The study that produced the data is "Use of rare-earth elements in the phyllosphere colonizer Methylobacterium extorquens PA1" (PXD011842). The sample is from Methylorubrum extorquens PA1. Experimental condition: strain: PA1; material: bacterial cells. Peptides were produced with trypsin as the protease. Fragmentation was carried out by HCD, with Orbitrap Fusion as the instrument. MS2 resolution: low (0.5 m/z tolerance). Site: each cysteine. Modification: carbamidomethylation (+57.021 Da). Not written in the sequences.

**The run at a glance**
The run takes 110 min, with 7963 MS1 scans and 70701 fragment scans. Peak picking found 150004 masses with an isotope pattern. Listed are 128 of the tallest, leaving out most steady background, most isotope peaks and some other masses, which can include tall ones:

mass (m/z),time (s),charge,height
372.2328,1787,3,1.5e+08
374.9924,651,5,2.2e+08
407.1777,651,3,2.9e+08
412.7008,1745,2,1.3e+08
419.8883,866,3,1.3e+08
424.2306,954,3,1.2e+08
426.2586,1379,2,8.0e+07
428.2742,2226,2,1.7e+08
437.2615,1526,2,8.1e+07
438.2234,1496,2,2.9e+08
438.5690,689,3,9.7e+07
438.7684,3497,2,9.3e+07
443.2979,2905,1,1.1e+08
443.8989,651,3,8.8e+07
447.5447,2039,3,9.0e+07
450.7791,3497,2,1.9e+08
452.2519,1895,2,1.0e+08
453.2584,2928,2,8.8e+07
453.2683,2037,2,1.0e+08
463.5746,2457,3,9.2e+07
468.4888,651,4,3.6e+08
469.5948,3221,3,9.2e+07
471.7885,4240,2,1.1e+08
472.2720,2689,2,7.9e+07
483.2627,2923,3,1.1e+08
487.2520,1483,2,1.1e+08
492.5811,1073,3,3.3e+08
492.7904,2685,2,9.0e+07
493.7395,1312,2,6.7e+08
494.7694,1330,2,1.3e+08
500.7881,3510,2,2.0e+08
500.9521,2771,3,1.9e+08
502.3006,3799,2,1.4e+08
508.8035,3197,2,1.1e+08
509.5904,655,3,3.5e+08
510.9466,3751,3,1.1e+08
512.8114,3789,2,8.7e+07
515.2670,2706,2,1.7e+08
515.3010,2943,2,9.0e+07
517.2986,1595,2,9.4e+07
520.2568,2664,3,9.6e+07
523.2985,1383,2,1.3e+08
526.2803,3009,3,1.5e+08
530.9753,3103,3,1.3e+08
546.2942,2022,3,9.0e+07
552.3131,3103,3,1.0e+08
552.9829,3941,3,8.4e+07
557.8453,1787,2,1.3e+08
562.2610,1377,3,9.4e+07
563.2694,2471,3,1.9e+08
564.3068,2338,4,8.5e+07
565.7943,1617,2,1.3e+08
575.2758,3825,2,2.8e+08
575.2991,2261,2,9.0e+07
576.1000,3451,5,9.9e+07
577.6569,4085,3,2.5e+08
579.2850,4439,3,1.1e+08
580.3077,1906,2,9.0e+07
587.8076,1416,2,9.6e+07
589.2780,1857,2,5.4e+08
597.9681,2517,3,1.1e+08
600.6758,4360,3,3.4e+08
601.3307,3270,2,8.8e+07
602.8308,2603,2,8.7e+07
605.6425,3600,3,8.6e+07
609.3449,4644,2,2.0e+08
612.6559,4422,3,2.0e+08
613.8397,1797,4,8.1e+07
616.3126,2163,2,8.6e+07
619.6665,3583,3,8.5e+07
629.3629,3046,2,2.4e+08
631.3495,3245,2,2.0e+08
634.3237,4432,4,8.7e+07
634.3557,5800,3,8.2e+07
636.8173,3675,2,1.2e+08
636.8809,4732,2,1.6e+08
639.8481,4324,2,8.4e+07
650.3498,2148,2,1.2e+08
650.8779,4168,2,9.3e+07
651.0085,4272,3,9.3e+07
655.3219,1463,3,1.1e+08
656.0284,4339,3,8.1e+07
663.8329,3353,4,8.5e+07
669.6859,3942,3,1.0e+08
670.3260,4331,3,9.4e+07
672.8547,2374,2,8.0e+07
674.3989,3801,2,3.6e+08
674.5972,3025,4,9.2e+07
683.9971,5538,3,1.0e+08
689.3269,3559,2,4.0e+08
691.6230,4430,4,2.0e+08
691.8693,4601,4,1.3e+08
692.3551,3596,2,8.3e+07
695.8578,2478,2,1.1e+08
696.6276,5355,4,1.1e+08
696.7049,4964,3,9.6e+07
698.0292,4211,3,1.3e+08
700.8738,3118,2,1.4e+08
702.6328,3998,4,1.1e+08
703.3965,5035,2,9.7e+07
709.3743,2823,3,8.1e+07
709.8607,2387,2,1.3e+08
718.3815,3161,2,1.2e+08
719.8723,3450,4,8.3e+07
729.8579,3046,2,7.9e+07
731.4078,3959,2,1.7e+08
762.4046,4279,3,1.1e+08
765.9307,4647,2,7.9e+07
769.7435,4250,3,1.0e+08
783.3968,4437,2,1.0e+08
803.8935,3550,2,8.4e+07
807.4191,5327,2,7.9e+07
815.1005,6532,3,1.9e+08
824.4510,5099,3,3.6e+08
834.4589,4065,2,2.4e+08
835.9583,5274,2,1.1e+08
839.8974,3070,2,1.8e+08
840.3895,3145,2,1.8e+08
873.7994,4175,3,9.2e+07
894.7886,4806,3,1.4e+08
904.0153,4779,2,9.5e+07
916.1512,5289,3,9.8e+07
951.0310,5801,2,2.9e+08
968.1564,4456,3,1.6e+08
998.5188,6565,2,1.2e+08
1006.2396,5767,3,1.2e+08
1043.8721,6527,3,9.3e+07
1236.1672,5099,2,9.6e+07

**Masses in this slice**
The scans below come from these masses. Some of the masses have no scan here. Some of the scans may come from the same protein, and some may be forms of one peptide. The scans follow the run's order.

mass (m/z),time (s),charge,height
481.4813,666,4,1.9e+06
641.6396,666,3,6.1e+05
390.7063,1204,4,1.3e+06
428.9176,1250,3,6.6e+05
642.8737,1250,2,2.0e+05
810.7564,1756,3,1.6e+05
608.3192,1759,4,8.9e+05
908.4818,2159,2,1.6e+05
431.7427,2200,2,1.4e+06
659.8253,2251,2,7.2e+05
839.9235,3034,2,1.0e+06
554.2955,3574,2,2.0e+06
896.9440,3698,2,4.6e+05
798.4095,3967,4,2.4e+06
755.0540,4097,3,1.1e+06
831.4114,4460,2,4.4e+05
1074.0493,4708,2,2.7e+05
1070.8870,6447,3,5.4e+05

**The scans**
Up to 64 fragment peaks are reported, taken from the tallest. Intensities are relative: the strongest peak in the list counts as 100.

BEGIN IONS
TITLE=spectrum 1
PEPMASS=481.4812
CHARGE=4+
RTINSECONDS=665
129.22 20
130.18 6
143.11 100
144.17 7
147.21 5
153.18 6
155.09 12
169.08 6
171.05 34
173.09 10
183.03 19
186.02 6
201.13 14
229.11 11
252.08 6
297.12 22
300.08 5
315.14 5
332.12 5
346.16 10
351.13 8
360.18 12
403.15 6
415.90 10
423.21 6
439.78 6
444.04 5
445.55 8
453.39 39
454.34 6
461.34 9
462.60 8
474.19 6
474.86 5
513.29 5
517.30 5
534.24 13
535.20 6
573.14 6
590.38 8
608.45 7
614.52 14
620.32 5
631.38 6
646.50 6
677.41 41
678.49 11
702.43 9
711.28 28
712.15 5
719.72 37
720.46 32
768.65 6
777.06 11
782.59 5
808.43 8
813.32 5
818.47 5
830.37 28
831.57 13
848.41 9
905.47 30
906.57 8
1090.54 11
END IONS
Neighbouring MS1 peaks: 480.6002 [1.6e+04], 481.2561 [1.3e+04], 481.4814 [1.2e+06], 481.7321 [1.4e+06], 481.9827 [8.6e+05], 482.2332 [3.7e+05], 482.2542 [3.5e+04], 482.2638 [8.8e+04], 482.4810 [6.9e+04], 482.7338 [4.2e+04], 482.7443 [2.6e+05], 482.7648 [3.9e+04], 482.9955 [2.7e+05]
Top candidate: AVEANPNHGQPMSEDAKK
Confidence in the match: almost certain
From: Glutathione S-transferase N-terminal domain-containing protein (KEC54_17340, A0AAX3WDQ3, Methylorubrum extorquens)
Fragment matches: {"143.11": "a2", "147.21": "y1", "153.18": "b2-H2O", "171.05": "b2", "300.08": "b3", "346.16": "y3", "453.39": "y8^2", "461.34": "y4", "517.30": "y9^2", "590.38": "y5", "614.52": "y11^2", "677.41": "y6", "678.49": "y6 M+1", "719.72": "y13^2", "777.06": "y14^2", "808.43": "y7", "905.47": "y8", "906.57": "y8 M+1", "1090.54": "y10"}

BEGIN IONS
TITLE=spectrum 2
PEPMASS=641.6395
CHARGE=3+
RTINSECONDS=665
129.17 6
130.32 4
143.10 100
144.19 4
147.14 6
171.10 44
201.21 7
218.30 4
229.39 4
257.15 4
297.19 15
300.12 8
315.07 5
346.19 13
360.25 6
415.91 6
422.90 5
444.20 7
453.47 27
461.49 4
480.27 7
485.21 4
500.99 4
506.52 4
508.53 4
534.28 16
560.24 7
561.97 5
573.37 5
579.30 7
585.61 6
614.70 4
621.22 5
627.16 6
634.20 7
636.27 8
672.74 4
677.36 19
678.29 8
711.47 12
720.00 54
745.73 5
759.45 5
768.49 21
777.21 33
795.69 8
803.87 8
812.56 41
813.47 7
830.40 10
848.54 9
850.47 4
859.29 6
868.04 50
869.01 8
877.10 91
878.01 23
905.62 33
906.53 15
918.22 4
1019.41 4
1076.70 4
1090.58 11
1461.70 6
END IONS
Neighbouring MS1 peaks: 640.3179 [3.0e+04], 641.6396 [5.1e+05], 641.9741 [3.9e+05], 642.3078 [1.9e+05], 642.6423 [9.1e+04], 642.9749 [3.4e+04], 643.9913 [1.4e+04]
Same neutral mass as scan 1, in a different charge state and at about the same time. Shared peaks include that scan's y1, y3, y6, y8, y8^2, y10, y13^2 and y14^2.
Top candidate: AVEANPNHGQPMSEDAKK
Confidence in the match: almost certain
From: Glutathione S-transferase N-terminal domain-containing protein (KEC54_17340, A0AAX3WDQ3, Methylorubrum extorquens)
Fragment matches: {"143.10": "a2", "147.14": "y1", "171.10": "b2", "257.15": "y2-H2O", "300.12": "b3", "346.19": "y3", "453.47": "y8^2", "485.21": "b5", "573.37": "y5-NH3", "677.36": "y6", "720.00": "y13^2", "777.21": "y14^2", "803.87": "y15-NH3^2 or y15-H2O^2", "812.56": "y15^2", "868.04": "y16-H2O^2", "877.10": "y16^2", "905.62": "y8", "906.53": "y8 M+1", "1090.58": "y10"}

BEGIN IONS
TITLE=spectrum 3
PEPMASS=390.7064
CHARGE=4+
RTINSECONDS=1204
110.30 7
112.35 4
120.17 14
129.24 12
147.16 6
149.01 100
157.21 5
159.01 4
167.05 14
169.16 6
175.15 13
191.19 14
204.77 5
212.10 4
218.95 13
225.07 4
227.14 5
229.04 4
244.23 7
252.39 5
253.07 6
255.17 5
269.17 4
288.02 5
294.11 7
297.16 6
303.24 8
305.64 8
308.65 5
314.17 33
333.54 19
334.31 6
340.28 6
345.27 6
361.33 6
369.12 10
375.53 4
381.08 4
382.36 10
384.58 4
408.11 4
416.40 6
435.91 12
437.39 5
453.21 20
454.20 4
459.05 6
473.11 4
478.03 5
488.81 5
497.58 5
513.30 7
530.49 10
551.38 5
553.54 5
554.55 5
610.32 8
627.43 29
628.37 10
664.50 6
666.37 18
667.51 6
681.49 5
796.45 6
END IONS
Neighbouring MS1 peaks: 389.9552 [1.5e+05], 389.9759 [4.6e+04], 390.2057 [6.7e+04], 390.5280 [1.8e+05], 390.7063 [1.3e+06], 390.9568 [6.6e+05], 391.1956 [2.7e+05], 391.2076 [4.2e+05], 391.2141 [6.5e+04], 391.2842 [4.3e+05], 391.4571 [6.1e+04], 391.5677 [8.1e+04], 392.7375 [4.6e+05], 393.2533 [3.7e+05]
Top candidate: (-17.03)-QGQRLDDHPNLKR
Confidence in the match: almost certain
From: Glutathione S-transferase N-terminal domain-containing protein (KEC54_17340, A0AAX3WDQ3, Methylorubrum extorquens)
Fragment matches: {"149.01": "b3^2", "169.16": "b2", "175.15": "y1", "269.17": "a3", "297.16": "b3", "303.24": "y2", "314.17": "y5^2", "416.40": "y3", "453.21": "b4", "454.20": "b4 M+1", "513.30": "y4-NH3", "530.49": "y4", "610.32": "y5-NH3", "627.43": "y5", "628.37": "y5 M+1", "681.49": "b6", "796.45": "b7"}

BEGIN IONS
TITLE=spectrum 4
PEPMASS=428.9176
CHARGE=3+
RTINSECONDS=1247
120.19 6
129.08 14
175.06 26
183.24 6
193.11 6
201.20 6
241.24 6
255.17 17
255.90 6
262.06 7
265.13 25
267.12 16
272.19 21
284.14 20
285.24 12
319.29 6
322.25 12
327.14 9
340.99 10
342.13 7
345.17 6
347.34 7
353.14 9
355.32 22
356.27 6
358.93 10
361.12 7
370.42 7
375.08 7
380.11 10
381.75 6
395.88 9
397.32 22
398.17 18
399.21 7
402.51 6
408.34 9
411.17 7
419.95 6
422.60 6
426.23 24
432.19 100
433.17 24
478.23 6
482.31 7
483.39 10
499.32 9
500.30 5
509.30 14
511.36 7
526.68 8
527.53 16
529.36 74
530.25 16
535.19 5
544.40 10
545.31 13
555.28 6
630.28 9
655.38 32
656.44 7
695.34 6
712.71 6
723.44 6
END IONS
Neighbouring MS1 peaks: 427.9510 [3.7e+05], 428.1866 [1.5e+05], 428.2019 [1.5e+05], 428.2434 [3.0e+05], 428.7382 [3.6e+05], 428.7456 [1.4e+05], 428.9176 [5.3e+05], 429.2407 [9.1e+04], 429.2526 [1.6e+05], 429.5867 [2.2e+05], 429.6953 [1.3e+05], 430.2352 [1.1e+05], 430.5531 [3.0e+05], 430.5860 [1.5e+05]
Top candidate: RVVATQTPSGLR
Confidence in the match: almost certain
From: TonB-dependent receptor (BK022_10100, A0A1S1P1B2, Methylorubrum extorquens)
Fragment matches: {"129.08": "a1 or b2^2", "175.06": "y1", "265.13": "y5^2", "327.14": "y3-H2O or a3", "345.17": "y3", "355.32": "b3", "356.27": "b3 M+1", "380.11": "y7^2", "408.34": "b4-H2O", "426.23": "b4", "432.19": "y4", "433.17": "y4 M+1", "499.32": "b10^2 or a5", "509.30": "b5-H2O", "511.36": "y5-H2O", "529.36": "y5", "530.25": "y5 M+1", "630.28": "y6", "655.38": "b6", "656.44": "b6 M+1"}

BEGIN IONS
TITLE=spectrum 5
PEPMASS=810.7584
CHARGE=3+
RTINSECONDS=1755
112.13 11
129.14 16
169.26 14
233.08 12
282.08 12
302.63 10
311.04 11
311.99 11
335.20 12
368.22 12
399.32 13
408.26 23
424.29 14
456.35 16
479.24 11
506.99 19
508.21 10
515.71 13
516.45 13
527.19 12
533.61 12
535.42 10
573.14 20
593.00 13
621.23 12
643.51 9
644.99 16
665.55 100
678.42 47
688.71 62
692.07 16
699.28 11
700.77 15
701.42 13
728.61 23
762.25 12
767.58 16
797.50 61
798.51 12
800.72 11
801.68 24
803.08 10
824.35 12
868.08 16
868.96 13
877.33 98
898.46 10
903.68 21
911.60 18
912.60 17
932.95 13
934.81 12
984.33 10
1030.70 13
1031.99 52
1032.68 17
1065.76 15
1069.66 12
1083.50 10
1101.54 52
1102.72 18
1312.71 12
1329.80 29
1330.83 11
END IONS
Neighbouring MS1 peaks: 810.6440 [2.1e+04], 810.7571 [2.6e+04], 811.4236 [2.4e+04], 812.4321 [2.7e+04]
Top candidate: KAPAPAAAPPSAAPYGTNPGEGRPGK
Confidence in the match: almost certain
From: Cell division coordinator CpoB (ybgF, A0AAX3WMS9, Methylorubrum extorquens)
Fragment matches: {"129.14": "y1-H2O", "368.22": "b4", "399.32": "y8^2", "456.35": "y9^2", "506.99": "y10^2 or b12-H2O^2", "535.42": "y11^2", "643.51": "y6", "665.55": "y13^2", "678.42": "b8", "688.71": "y22^3", "797.50": "y8", "798.51": "y8 M+1", "877.33": "y18^2", "911.60": "y9", "1030.70": "b12", "1031.99": "y22^2", "1065.76": "b23^2", "1069.66": "y11", "1101.54": "b13", "1102.72": "b13 M+1", "1329.80": "y13", "1330.83": "y13 M+1"}

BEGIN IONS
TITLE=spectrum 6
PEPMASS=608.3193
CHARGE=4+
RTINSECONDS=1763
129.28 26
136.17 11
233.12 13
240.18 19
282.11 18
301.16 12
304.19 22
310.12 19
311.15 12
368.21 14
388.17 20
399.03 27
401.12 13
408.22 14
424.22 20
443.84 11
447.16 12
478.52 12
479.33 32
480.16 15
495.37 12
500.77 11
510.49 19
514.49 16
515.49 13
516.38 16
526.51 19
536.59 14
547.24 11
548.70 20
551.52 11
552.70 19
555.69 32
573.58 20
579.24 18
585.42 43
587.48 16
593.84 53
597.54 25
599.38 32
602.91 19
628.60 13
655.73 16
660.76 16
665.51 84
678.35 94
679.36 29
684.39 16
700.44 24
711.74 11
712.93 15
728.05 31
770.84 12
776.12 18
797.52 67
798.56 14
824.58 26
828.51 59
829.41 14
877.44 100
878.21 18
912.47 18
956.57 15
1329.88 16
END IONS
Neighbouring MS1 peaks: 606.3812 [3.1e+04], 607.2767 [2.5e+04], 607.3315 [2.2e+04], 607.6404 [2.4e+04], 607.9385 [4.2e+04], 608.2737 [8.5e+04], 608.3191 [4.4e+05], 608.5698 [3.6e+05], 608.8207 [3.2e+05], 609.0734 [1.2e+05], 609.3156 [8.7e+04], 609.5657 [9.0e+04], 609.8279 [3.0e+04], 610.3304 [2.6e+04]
The same neutral mass as scan 5, at another charge and at about the same time. Recurring here: scan 5's b4, b8, y8, y13 and y13^2.
Top candidate: KAPAPAAAPPSAAPYGTNPGEGRPGK
Confidence in the match: almost certain
From: Cell division coordinator CpoB (ybgF, A0AAX3WMS9, Methylorubrum extorquens)
Fragment matches: {"136.17": "imm Y", "233.12": "b5^2", "301.16": "y3", "304.19": "b7^2", "368.21": "b4", "514.49": "y5", "551.52": "b13^2", "585.42": "y18^3", "665.51": "y13^2", "678.35": "b8", "679.36": "b8 M+1", "700.44": "y7", "797.52": "y8", "798.56": "y8 M+1", "828.51": "y17^2", "912.47": "y19^2", "1329.88": "y13"}

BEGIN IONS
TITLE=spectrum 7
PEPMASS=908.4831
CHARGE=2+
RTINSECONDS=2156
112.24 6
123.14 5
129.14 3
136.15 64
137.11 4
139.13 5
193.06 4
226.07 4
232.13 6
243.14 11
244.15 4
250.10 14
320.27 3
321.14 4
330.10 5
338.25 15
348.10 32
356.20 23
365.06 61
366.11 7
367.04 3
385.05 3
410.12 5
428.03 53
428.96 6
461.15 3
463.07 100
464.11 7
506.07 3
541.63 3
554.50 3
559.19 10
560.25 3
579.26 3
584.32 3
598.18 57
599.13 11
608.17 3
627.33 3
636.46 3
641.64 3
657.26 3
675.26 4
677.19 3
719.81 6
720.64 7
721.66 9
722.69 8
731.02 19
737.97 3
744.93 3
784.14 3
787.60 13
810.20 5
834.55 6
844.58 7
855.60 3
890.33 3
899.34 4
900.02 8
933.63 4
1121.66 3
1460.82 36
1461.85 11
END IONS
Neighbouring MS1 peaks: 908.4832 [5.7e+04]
Top candidate: NKLPQNTSVLTSGDVSR
Confidence in the match: highly likely
From: TonB-dependent receptor (BK022_10100, A0A1S1P1B2, Methylorubrum extorquens)
Fragment matches: {"226.07": "b2-NH3", "243.14": "b2", "338.25": "b3-H2O", "356.20": "b3", "721.66": "y7 or y14-H2O^2", "731.02": "y14^2", "787.60": "y15^2", "834.55": "y8", "933.63": "y9", "1121.66": "y11", "1460.82": "y14", "1461.85": "y14 M+1"}

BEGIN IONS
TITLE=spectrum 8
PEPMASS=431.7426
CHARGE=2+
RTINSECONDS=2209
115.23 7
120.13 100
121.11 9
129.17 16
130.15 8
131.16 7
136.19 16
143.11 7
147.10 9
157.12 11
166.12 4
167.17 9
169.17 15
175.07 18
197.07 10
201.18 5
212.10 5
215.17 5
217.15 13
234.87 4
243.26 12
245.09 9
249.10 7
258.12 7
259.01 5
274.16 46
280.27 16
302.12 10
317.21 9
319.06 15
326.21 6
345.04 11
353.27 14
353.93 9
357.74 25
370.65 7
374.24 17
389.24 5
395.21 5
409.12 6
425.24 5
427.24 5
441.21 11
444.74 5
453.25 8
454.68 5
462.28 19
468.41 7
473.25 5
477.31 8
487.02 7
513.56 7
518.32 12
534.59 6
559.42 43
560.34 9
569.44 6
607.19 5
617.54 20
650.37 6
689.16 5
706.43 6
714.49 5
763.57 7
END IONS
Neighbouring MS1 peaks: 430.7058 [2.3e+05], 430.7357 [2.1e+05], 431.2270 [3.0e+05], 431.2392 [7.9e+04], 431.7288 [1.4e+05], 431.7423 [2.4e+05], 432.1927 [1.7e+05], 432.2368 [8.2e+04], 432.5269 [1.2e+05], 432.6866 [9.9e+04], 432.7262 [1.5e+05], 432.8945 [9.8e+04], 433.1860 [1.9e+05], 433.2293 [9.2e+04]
Top candidate: VGFPSTVR
Confidence in the match: almost certain
From: TonB-dependent receptor (BK022_10100, A0A1S1P1B2, Methylorubrum extorquens)
Fragment matches: {"120.13": "imm F", "129.17": "a2", "157.12": "b2", "175.07": "y1", "274.16": "y2", "280.27": "y5^2", "353.93": "y6^2", "462.28": "y4", "559.42": "y5", "560.34": "y5 M+1", "706.43": "y6", "763.57": "y7"}

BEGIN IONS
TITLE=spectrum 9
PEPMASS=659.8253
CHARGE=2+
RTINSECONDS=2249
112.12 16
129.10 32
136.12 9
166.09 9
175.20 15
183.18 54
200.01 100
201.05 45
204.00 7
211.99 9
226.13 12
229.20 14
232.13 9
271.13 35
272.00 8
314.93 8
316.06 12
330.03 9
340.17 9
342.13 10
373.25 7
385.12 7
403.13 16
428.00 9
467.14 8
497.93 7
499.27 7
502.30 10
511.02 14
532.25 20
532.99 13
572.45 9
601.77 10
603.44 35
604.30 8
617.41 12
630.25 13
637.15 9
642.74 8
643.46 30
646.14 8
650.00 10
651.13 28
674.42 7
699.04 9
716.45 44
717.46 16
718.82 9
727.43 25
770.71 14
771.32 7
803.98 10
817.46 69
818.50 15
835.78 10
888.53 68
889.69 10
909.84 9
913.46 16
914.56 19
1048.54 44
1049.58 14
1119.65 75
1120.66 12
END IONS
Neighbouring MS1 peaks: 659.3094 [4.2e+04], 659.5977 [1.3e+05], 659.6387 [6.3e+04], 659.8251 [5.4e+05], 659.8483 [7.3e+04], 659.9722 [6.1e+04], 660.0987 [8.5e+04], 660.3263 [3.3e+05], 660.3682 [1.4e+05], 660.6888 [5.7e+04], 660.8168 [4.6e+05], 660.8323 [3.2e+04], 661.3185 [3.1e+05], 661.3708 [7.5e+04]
Top candidate: AQACATLAEVER
Confidence in the match: almost certain
From: Cell division coordinator CpoB (ybgF, A0AAX3WMS9, Methylorubrum extorquens)
Fragment matches: {"175.20": "y1", "183.18": "b2-NH3", "200.01": "b2", "271.13": "b3", "385.12": "y3-H2O", "403.13": "y3 or a4", "502.30": "b5", "532.25": "y4", "603.44": "y5", "604.30": "y5 M+1", "651.13": "precursor-H2O^2", "716.45": "y6", "717.46": "y6 M+1", "817.46": "y7", "818.50": "y7 M+1", "888.53": "y8", "889.69": "y8 M+1", "1048.54": "y9", "1049.58": "y9 M+1", "1119.65": "y10", "1120.66": "y10 M+1"}

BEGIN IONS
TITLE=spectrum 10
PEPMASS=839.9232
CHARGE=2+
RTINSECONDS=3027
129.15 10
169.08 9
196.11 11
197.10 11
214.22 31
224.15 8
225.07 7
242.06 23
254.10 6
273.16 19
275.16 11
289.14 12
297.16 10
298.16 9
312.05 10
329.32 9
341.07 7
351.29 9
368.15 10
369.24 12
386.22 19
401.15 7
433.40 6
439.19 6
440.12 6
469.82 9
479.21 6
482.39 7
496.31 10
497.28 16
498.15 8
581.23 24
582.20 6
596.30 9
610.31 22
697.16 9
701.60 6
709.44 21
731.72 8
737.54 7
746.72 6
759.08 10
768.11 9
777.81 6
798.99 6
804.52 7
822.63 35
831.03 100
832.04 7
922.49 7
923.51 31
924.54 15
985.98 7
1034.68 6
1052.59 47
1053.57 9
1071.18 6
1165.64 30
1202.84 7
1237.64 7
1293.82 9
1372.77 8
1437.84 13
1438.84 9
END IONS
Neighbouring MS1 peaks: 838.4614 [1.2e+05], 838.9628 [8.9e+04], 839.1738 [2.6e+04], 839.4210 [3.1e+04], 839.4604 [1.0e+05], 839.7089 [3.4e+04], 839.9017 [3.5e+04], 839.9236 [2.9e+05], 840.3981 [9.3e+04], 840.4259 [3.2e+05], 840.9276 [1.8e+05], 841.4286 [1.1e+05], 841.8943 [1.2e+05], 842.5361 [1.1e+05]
Top candidate: QLSGQIETLQYENR
Confidence in the match: almost certain
From: Cell division coordinator CpoB (ybgF, A0AAX3WMS9, Methylorubrum extorquens)
Fragment matches: {"214.22": "a2", "224.15": "b2-H2O", "242.06": "b2", "289.14": "y2", "312.05": "b3-NH3", "329.32": "b3", "368.15": "b4-H2O", "369.24": "b4-NH3", "386.22": "b4", "401.15": "y3-NH3", "496.31": "b5-H2O", "497.28": "b5-NH3", "581.23": "y4", "582.20": "y4 M+1", "610.31": "b6-NH3", "709.44": "y5", "804.52": "y6-H2O", "822.63": "y6", "831.03": "precursor-H2O^2", "923.51": "y7", "924.54": "y7 M+1", "1034.68": "y8-H2O", "1052.59": "y8", "1053.57": "y8 M+1", "1165.64": "y9", "1293.82": "y10", "1372.77": "b12-H2O", "1437.84": "y12", "1438.84": "y12 M+1"}

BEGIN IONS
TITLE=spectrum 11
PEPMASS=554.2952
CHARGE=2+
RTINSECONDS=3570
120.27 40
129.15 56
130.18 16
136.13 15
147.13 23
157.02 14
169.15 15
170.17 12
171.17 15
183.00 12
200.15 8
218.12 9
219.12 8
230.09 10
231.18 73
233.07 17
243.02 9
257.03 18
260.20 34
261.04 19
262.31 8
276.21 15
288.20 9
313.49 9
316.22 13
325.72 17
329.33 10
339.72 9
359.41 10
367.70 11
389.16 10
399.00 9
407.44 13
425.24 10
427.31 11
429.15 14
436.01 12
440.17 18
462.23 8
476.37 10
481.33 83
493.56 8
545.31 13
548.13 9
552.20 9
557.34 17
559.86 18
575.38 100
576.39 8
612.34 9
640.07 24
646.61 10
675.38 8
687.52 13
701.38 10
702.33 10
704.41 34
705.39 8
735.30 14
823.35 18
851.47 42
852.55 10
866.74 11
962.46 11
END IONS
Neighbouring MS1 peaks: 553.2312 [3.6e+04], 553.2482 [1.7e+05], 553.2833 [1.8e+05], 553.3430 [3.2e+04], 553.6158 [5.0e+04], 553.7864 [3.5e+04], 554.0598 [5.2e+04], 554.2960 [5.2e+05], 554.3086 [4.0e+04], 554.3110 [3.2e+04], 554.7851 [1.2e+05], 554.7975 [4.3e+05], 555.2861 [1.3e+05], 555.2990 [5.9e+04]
Top candidate: GAQFEPAFLK
Confidence in the match: almost certain
From: Glutathione S-transferase N-terminal domain-containing protein (KEC54_17340, A0AAX3WDQ3, Methylorubrum extorquens)
Fragment matches: {"120.27": "imm F", "129.15": "b2 or y1-H2O", "147.13": "y1", "257.03": "b3", "260.20": "y2", "288.20": "y5^2", "545.31": "precursor-H2O^2", "575.38": "y5", "576.39": "y5 M+1", "612.34": "b6-H2O", "701.38": "b7", "704.41": "y6", "705.39": "y6 M+1", "851.47": "y7", "852.55": "y7 M+1", "962.46": "y8-NH3"}

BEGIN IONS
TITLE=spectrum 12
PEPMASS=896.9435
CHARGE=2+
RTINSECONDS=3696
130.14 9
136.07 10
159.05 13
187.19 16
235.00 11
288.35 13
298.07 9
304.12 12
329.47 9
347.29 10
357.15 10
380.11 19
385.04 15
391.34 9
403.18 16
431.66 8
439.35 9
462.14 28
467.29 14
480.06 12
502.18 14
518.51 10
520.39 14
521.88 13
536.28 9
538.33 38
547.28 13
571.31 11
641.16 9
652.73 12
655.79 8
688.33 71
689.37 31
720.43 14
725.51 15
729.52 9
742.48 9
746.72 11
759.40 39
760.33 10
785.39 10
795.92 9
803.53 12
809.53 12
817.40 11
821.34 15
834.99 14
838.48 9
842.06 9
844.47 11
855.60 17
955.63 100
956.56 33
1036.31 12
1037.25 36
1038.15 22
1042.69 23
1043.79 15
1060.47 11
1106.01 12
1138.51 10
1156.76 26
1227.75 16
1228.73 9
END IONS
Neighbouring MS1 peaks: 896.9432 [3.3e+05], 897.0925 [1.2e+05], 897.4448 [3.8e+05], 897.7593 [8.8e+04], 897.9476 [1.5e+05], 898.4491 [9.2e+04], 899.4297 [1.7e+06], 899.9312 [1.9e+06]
Top candidate: VSTDYANSPVAPEAMLK
Confidence in the match: almost certain
From: Cell division coordinator CpoB (ybgF, A0AAX3WMS9, Methylorubrum extorquens)
Fragment matches: {"130.14": "y1-NH3", "136.07": "imm Y", "159.05": "a2", "187.19": "b2", "288.35": "b3", "391.34": "y3", "403.18": "b4", "462.14": "y4", "521.88": "y10^2", "538.33": "a5", "688.33": "y6", "689.37": "y6 M+1", "742.48": "y7-NH3", "759.40": "y7", "760.33": "y7 M+1", "821.34": "b8-NH3", "838.48": "b8", "955.63": "y9", "956.56": "y9 M+1", "1042.69": "y10", "1043.79": "y10 M+1", "1156.76": "y11", "1227.75": "y12", "1228.73": "y12 M+1"}

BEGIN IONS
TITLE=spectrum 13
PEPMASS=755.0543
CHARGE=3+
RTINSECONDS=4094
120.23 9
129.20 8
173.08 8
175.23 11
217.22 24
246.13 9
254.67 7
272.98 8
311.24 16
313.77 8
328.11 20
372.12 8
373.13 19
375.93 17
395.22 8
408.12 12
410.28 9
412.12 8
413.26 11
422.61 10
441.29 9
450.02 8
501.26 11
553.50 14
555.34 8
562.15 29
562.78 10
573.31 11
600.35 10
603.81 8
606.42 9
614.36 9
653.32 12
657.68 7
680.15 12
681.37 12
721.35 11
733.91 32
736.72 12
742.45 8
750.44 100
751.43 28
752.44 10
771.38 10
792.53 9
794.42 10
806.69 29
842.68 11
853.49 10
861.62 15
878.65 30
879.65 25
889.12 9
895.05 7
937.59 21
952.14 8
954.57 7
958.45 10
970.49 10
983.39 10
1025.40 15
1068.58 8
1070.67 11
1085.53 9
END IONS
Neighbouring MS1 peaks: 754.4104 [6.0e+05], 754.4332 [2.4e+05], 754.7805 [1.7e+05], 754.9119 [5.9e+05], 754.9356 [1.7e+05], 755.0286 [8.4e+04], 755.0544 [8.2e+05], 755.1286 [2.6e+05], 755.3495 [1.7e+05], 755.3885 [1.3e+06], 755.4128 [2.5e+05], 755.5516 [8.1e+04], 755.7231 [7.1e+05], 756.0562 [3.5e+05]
Top candidate: VGSISVNNAQGNPFQPTITYR
Confidence in the match: almost certain
From: TonB-dependent receptor (BK022_10100, A0A1S1P1B2, Methylorubrum extorquens)
Fragment matches: {"120.23": "imm F", "129.20": "a2", "175.23": "y1", "375.93": "y6^2", "653.32": "y5", "750.44": "y6", "751.43": "y6 M+1", "771.38": "b8", "842.68": "b9", "878.65": "y7", "970.49": "b10", "1025.40": "y8"}

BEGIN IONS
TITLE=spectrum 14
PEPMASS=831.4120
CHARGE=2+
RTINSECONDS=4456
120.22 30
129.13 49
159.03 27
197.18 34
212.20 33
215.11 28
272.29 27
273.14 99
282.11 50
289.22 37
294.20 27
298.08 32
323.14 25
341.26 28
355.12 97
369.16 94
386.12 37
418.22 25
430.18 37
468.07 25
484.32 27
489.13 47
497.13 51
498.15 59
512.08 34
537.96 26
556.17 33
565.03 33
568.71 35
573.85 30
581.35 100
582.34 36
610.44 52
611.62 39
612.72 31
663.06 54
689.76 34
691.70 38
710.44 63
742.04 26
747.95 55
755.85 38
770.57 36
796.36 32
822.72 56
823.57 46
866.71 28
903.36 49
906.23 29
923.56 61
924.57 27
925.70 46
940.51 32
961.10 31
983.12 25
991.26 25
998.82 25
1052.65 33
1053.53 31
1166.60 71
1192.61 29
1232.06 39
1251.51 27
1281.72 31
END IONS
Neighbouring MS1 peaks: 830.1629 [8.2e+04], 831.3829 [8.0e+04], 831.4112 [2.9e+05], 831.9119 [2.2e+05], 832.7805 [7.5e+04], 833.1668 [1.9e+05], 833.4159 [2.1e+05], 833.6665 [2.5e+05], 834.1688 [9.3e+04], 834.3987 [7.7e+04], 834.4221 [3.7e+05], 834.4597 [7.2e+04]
Compared with scan 10, the neutral mass is about 17.02 Da lighter. The peaks in common include that scan's y2, y4, y7 and y8. Shifted by that mass: that scan's b4 to 369.16.
Top candidate: (-17.03)-QLSGQIETLQYENR
Confidence in the match: almost certain
From: Cell division coordinator CpoB (ybgF, A0AAX3WMS9, Methylorubrum extorquens)
Fragment matches: {"197.18": "a2", "272.29": "y2-NH3", "289.22": "y2", "294.20": "b3-H2O", "341.26": "a4", "369.16": "b4", "418.22": "y3", "497.13": "b5", "581.35": "y4", "582.34": "y4 M+1", "610.44": "b6", "822.72": "precursor-H2O^2", "923.56": "y7", "924.57": "y7 M+1", "1052.65": "y8"}

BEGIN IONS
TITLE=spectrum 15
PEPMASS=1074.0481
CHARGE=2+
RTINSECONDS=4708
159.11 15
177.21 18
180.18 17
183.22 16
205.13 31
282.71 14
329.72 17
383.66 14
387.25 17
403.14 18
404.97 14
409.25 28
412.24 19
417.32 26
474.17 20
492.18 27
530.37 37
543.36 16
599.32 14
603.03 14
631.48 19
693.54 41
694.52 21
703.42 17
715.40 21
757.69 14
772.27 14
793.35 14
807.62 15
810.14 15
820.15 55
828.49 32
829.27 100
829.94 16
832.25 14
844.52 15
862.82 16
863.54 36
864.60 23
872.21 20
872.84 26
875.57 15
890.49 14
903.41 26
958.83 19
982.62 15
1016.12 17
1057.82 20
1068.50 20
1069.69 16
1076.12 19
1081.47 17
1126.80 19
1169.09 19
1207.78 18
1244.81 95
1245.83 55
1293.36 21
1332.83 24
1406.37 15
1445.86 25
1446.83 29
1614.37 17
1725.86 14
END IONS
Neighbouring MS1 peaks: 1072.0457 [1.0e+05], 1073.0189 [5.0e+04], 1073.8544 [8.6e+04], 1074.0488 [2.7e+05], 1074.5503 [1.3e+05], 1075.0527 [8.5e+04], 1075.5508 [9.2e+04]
Top candidate: GFEASPLGGSPQGVAVYLNGAR
Confidence in the match: highly likely
From: TonB-dependent receptor (BK022_10100, A0A1S1P1B2, Methylorubrum extorquens)
Fragment matches: {"177.21": "a2", "205.13": "b2", "387.25": "b4-H2O", "417.32": "y4", "474.17": "b5-H2O", "492.18": "b5", "530.37": "y5", "693.54": "y6", "694.52": "y6 M+1", "828.49": "y17^2", "863.54": "y8", "864.60": "y8 M+1", "872.21": "y18^2", "875.57": "a10", "903.41": "b10", "982.62": "b11-H2O", "1244.81": "y12", "1245.83": "y12 M+1", "1445.86": "y15", "1725.86": "y18-NH3"}

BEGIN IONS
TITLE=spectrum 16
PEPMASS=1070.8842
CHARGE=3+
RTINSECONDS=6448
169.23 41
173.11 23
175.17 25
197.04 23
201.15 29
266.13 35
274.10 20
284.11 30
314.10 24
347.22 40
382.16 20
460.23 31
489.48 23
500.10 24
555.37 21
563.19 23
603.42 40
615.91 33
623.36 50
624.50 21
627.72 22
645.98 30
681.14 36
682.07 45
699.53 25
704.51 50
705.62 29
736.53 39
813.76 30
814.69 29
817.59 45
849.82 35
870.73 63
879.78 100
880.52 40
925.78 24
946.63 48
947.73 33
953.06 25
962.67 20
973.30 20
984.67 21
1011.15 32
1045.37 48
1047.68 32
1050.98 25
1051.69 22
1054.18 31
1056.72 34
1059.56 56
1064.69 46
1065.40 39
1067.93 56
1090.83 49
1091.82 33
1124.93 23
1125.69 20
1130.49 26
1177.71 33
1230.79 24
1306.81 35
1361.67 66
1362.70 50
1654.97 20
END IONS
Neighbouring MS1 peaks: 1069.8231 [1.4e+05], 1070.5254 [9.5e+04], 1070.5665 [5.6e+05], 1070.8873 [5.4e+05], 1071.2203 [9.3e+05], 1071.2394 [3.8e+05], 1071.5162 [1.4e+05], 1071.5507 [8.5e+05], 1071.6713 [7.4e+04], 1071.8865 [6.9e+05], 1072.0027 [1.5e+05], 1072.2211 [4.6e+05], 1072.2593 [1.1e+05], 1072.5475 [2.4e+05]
Top candidate: MPAIVDHEPADGGAPVSLFESGAILLYLAEK
Confidence in the match: highly likely
From: Glutathione S-transferase N-terminal domain-containing protein (KEC54_17340, A0AAX3WDQ3, Methylorubrum extorquens)
Fragment matches: {"201.15": "a2", "347.22": "y3", "460.23": "y4", "623.36": "y5", "624.50": "y5 M+1", "645.98": "b13^2", "736.53": "y6", "870.73": "b18-H2O^2", "879.78": "b18^2", "925.78": "y17^2", "953.06": "b19^2", "962.67": "y8", "1090.83": "y10", "1091.82": "y10 M+1", "1124.93": "b23^2", "1177.71": "y11", "1306.81": "y12", "1361.67": "b14", "1362.70": "b14 M+1"}

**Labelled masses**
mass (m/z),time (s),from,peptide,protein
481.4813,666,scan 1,AVEANPNHGQPMSEDAKK,Glutathione S-transferase N-terminal domain-containing protein (A0AAX3WDQ3)
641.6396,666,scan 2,AVEANPNHGQPMSEDAKK,Glutathione S-transferase N-terminal domain-containing protein (A0AAX3WDQ3)
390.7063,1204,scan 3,(-17.03)-QGQRLDDHPNLKR,Glutathione S-transferase N-terminal domain-containing protein (A0AAX3WDQ3)
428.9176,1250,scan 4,RVVATQTPSGLR,TonB-dependent receptor (A0A1S1P1B2)
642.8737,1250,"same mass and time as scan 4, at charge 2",RVVATQTPSGLR,TonB-dependent receptor (A0A1S1P1B2)
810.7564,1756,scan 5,KAPAPAAAPPSAAPYGTNPGEGRPGK,ybgF
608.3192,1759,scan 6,KAPAPAAAPPSAAPYGTNPGEGRPGK,ybgF
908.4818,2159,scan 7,NKLPQNTSVLTSGDVSR,TonB-dependent receptor (A0A1S1P1B2)
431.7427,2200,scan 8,VGFPSTVR,TonB-dependent receptor (A0A1S1P1B2)
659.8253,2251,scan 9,AQACATLAEVER,ybgF
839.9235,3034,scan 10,QLSGQIETLQYENR,ybgF
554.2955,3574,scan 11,GAQFEPAFLK,Glutathione S-transferase N-terminal domain-containing protein (A0AAX3WDQ3)
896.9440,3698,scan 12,VSTDYANSPVAPEAMLK,ybgF
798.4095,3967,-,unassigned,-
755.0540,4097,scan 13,VGSISVNNAQGNPFQPTITYR,TonB-dependent receptor (A0A1S1P1B2)
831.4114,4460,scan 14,(-17.03)-QLSGQIETLQYENR,ybgF
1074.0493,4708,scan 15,GFEASPLGGSPQGVAVYLNGAR,TonB-dependent receptor (A0A1S1P1B2)
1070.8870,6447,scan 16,MPAIVDHEPADGGAPVSLFESGAILLYLAEK,Glutathione S-transferase N-terminal domain-containing protein (A0AAX3WDQ3)

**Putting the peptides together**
- Scans 1, 2, 3, 11 and 16: 4 peptides of Glutathione S-transferase N-terminal domain-containing protein (KEC54_17340, A0AAX3WDQ3, Methylorubrum extorquens). These scans cover residues 36-45, 52-82, 176-188 and 206-223 of its 235 residues.
- Scans 4, 7, 8, 13 and 15: 5 peptides of TonB-dependent receptor (BK022_10100, A0A1S1P1B2, Methylorubrum extorquens). These scans cover residues 50-61, 72-96 and 102-144 of its 841 residues.
- Scans 5, 6, 9, 10, 12 and 14: 4 peptides of Cell division coordinator CpoB (ybgF, A0AAX3WMS9, Methylorubrum extorquens). These scans cover residues 44-57, 87-112, 278-294 and 306-317 of its 341 residues.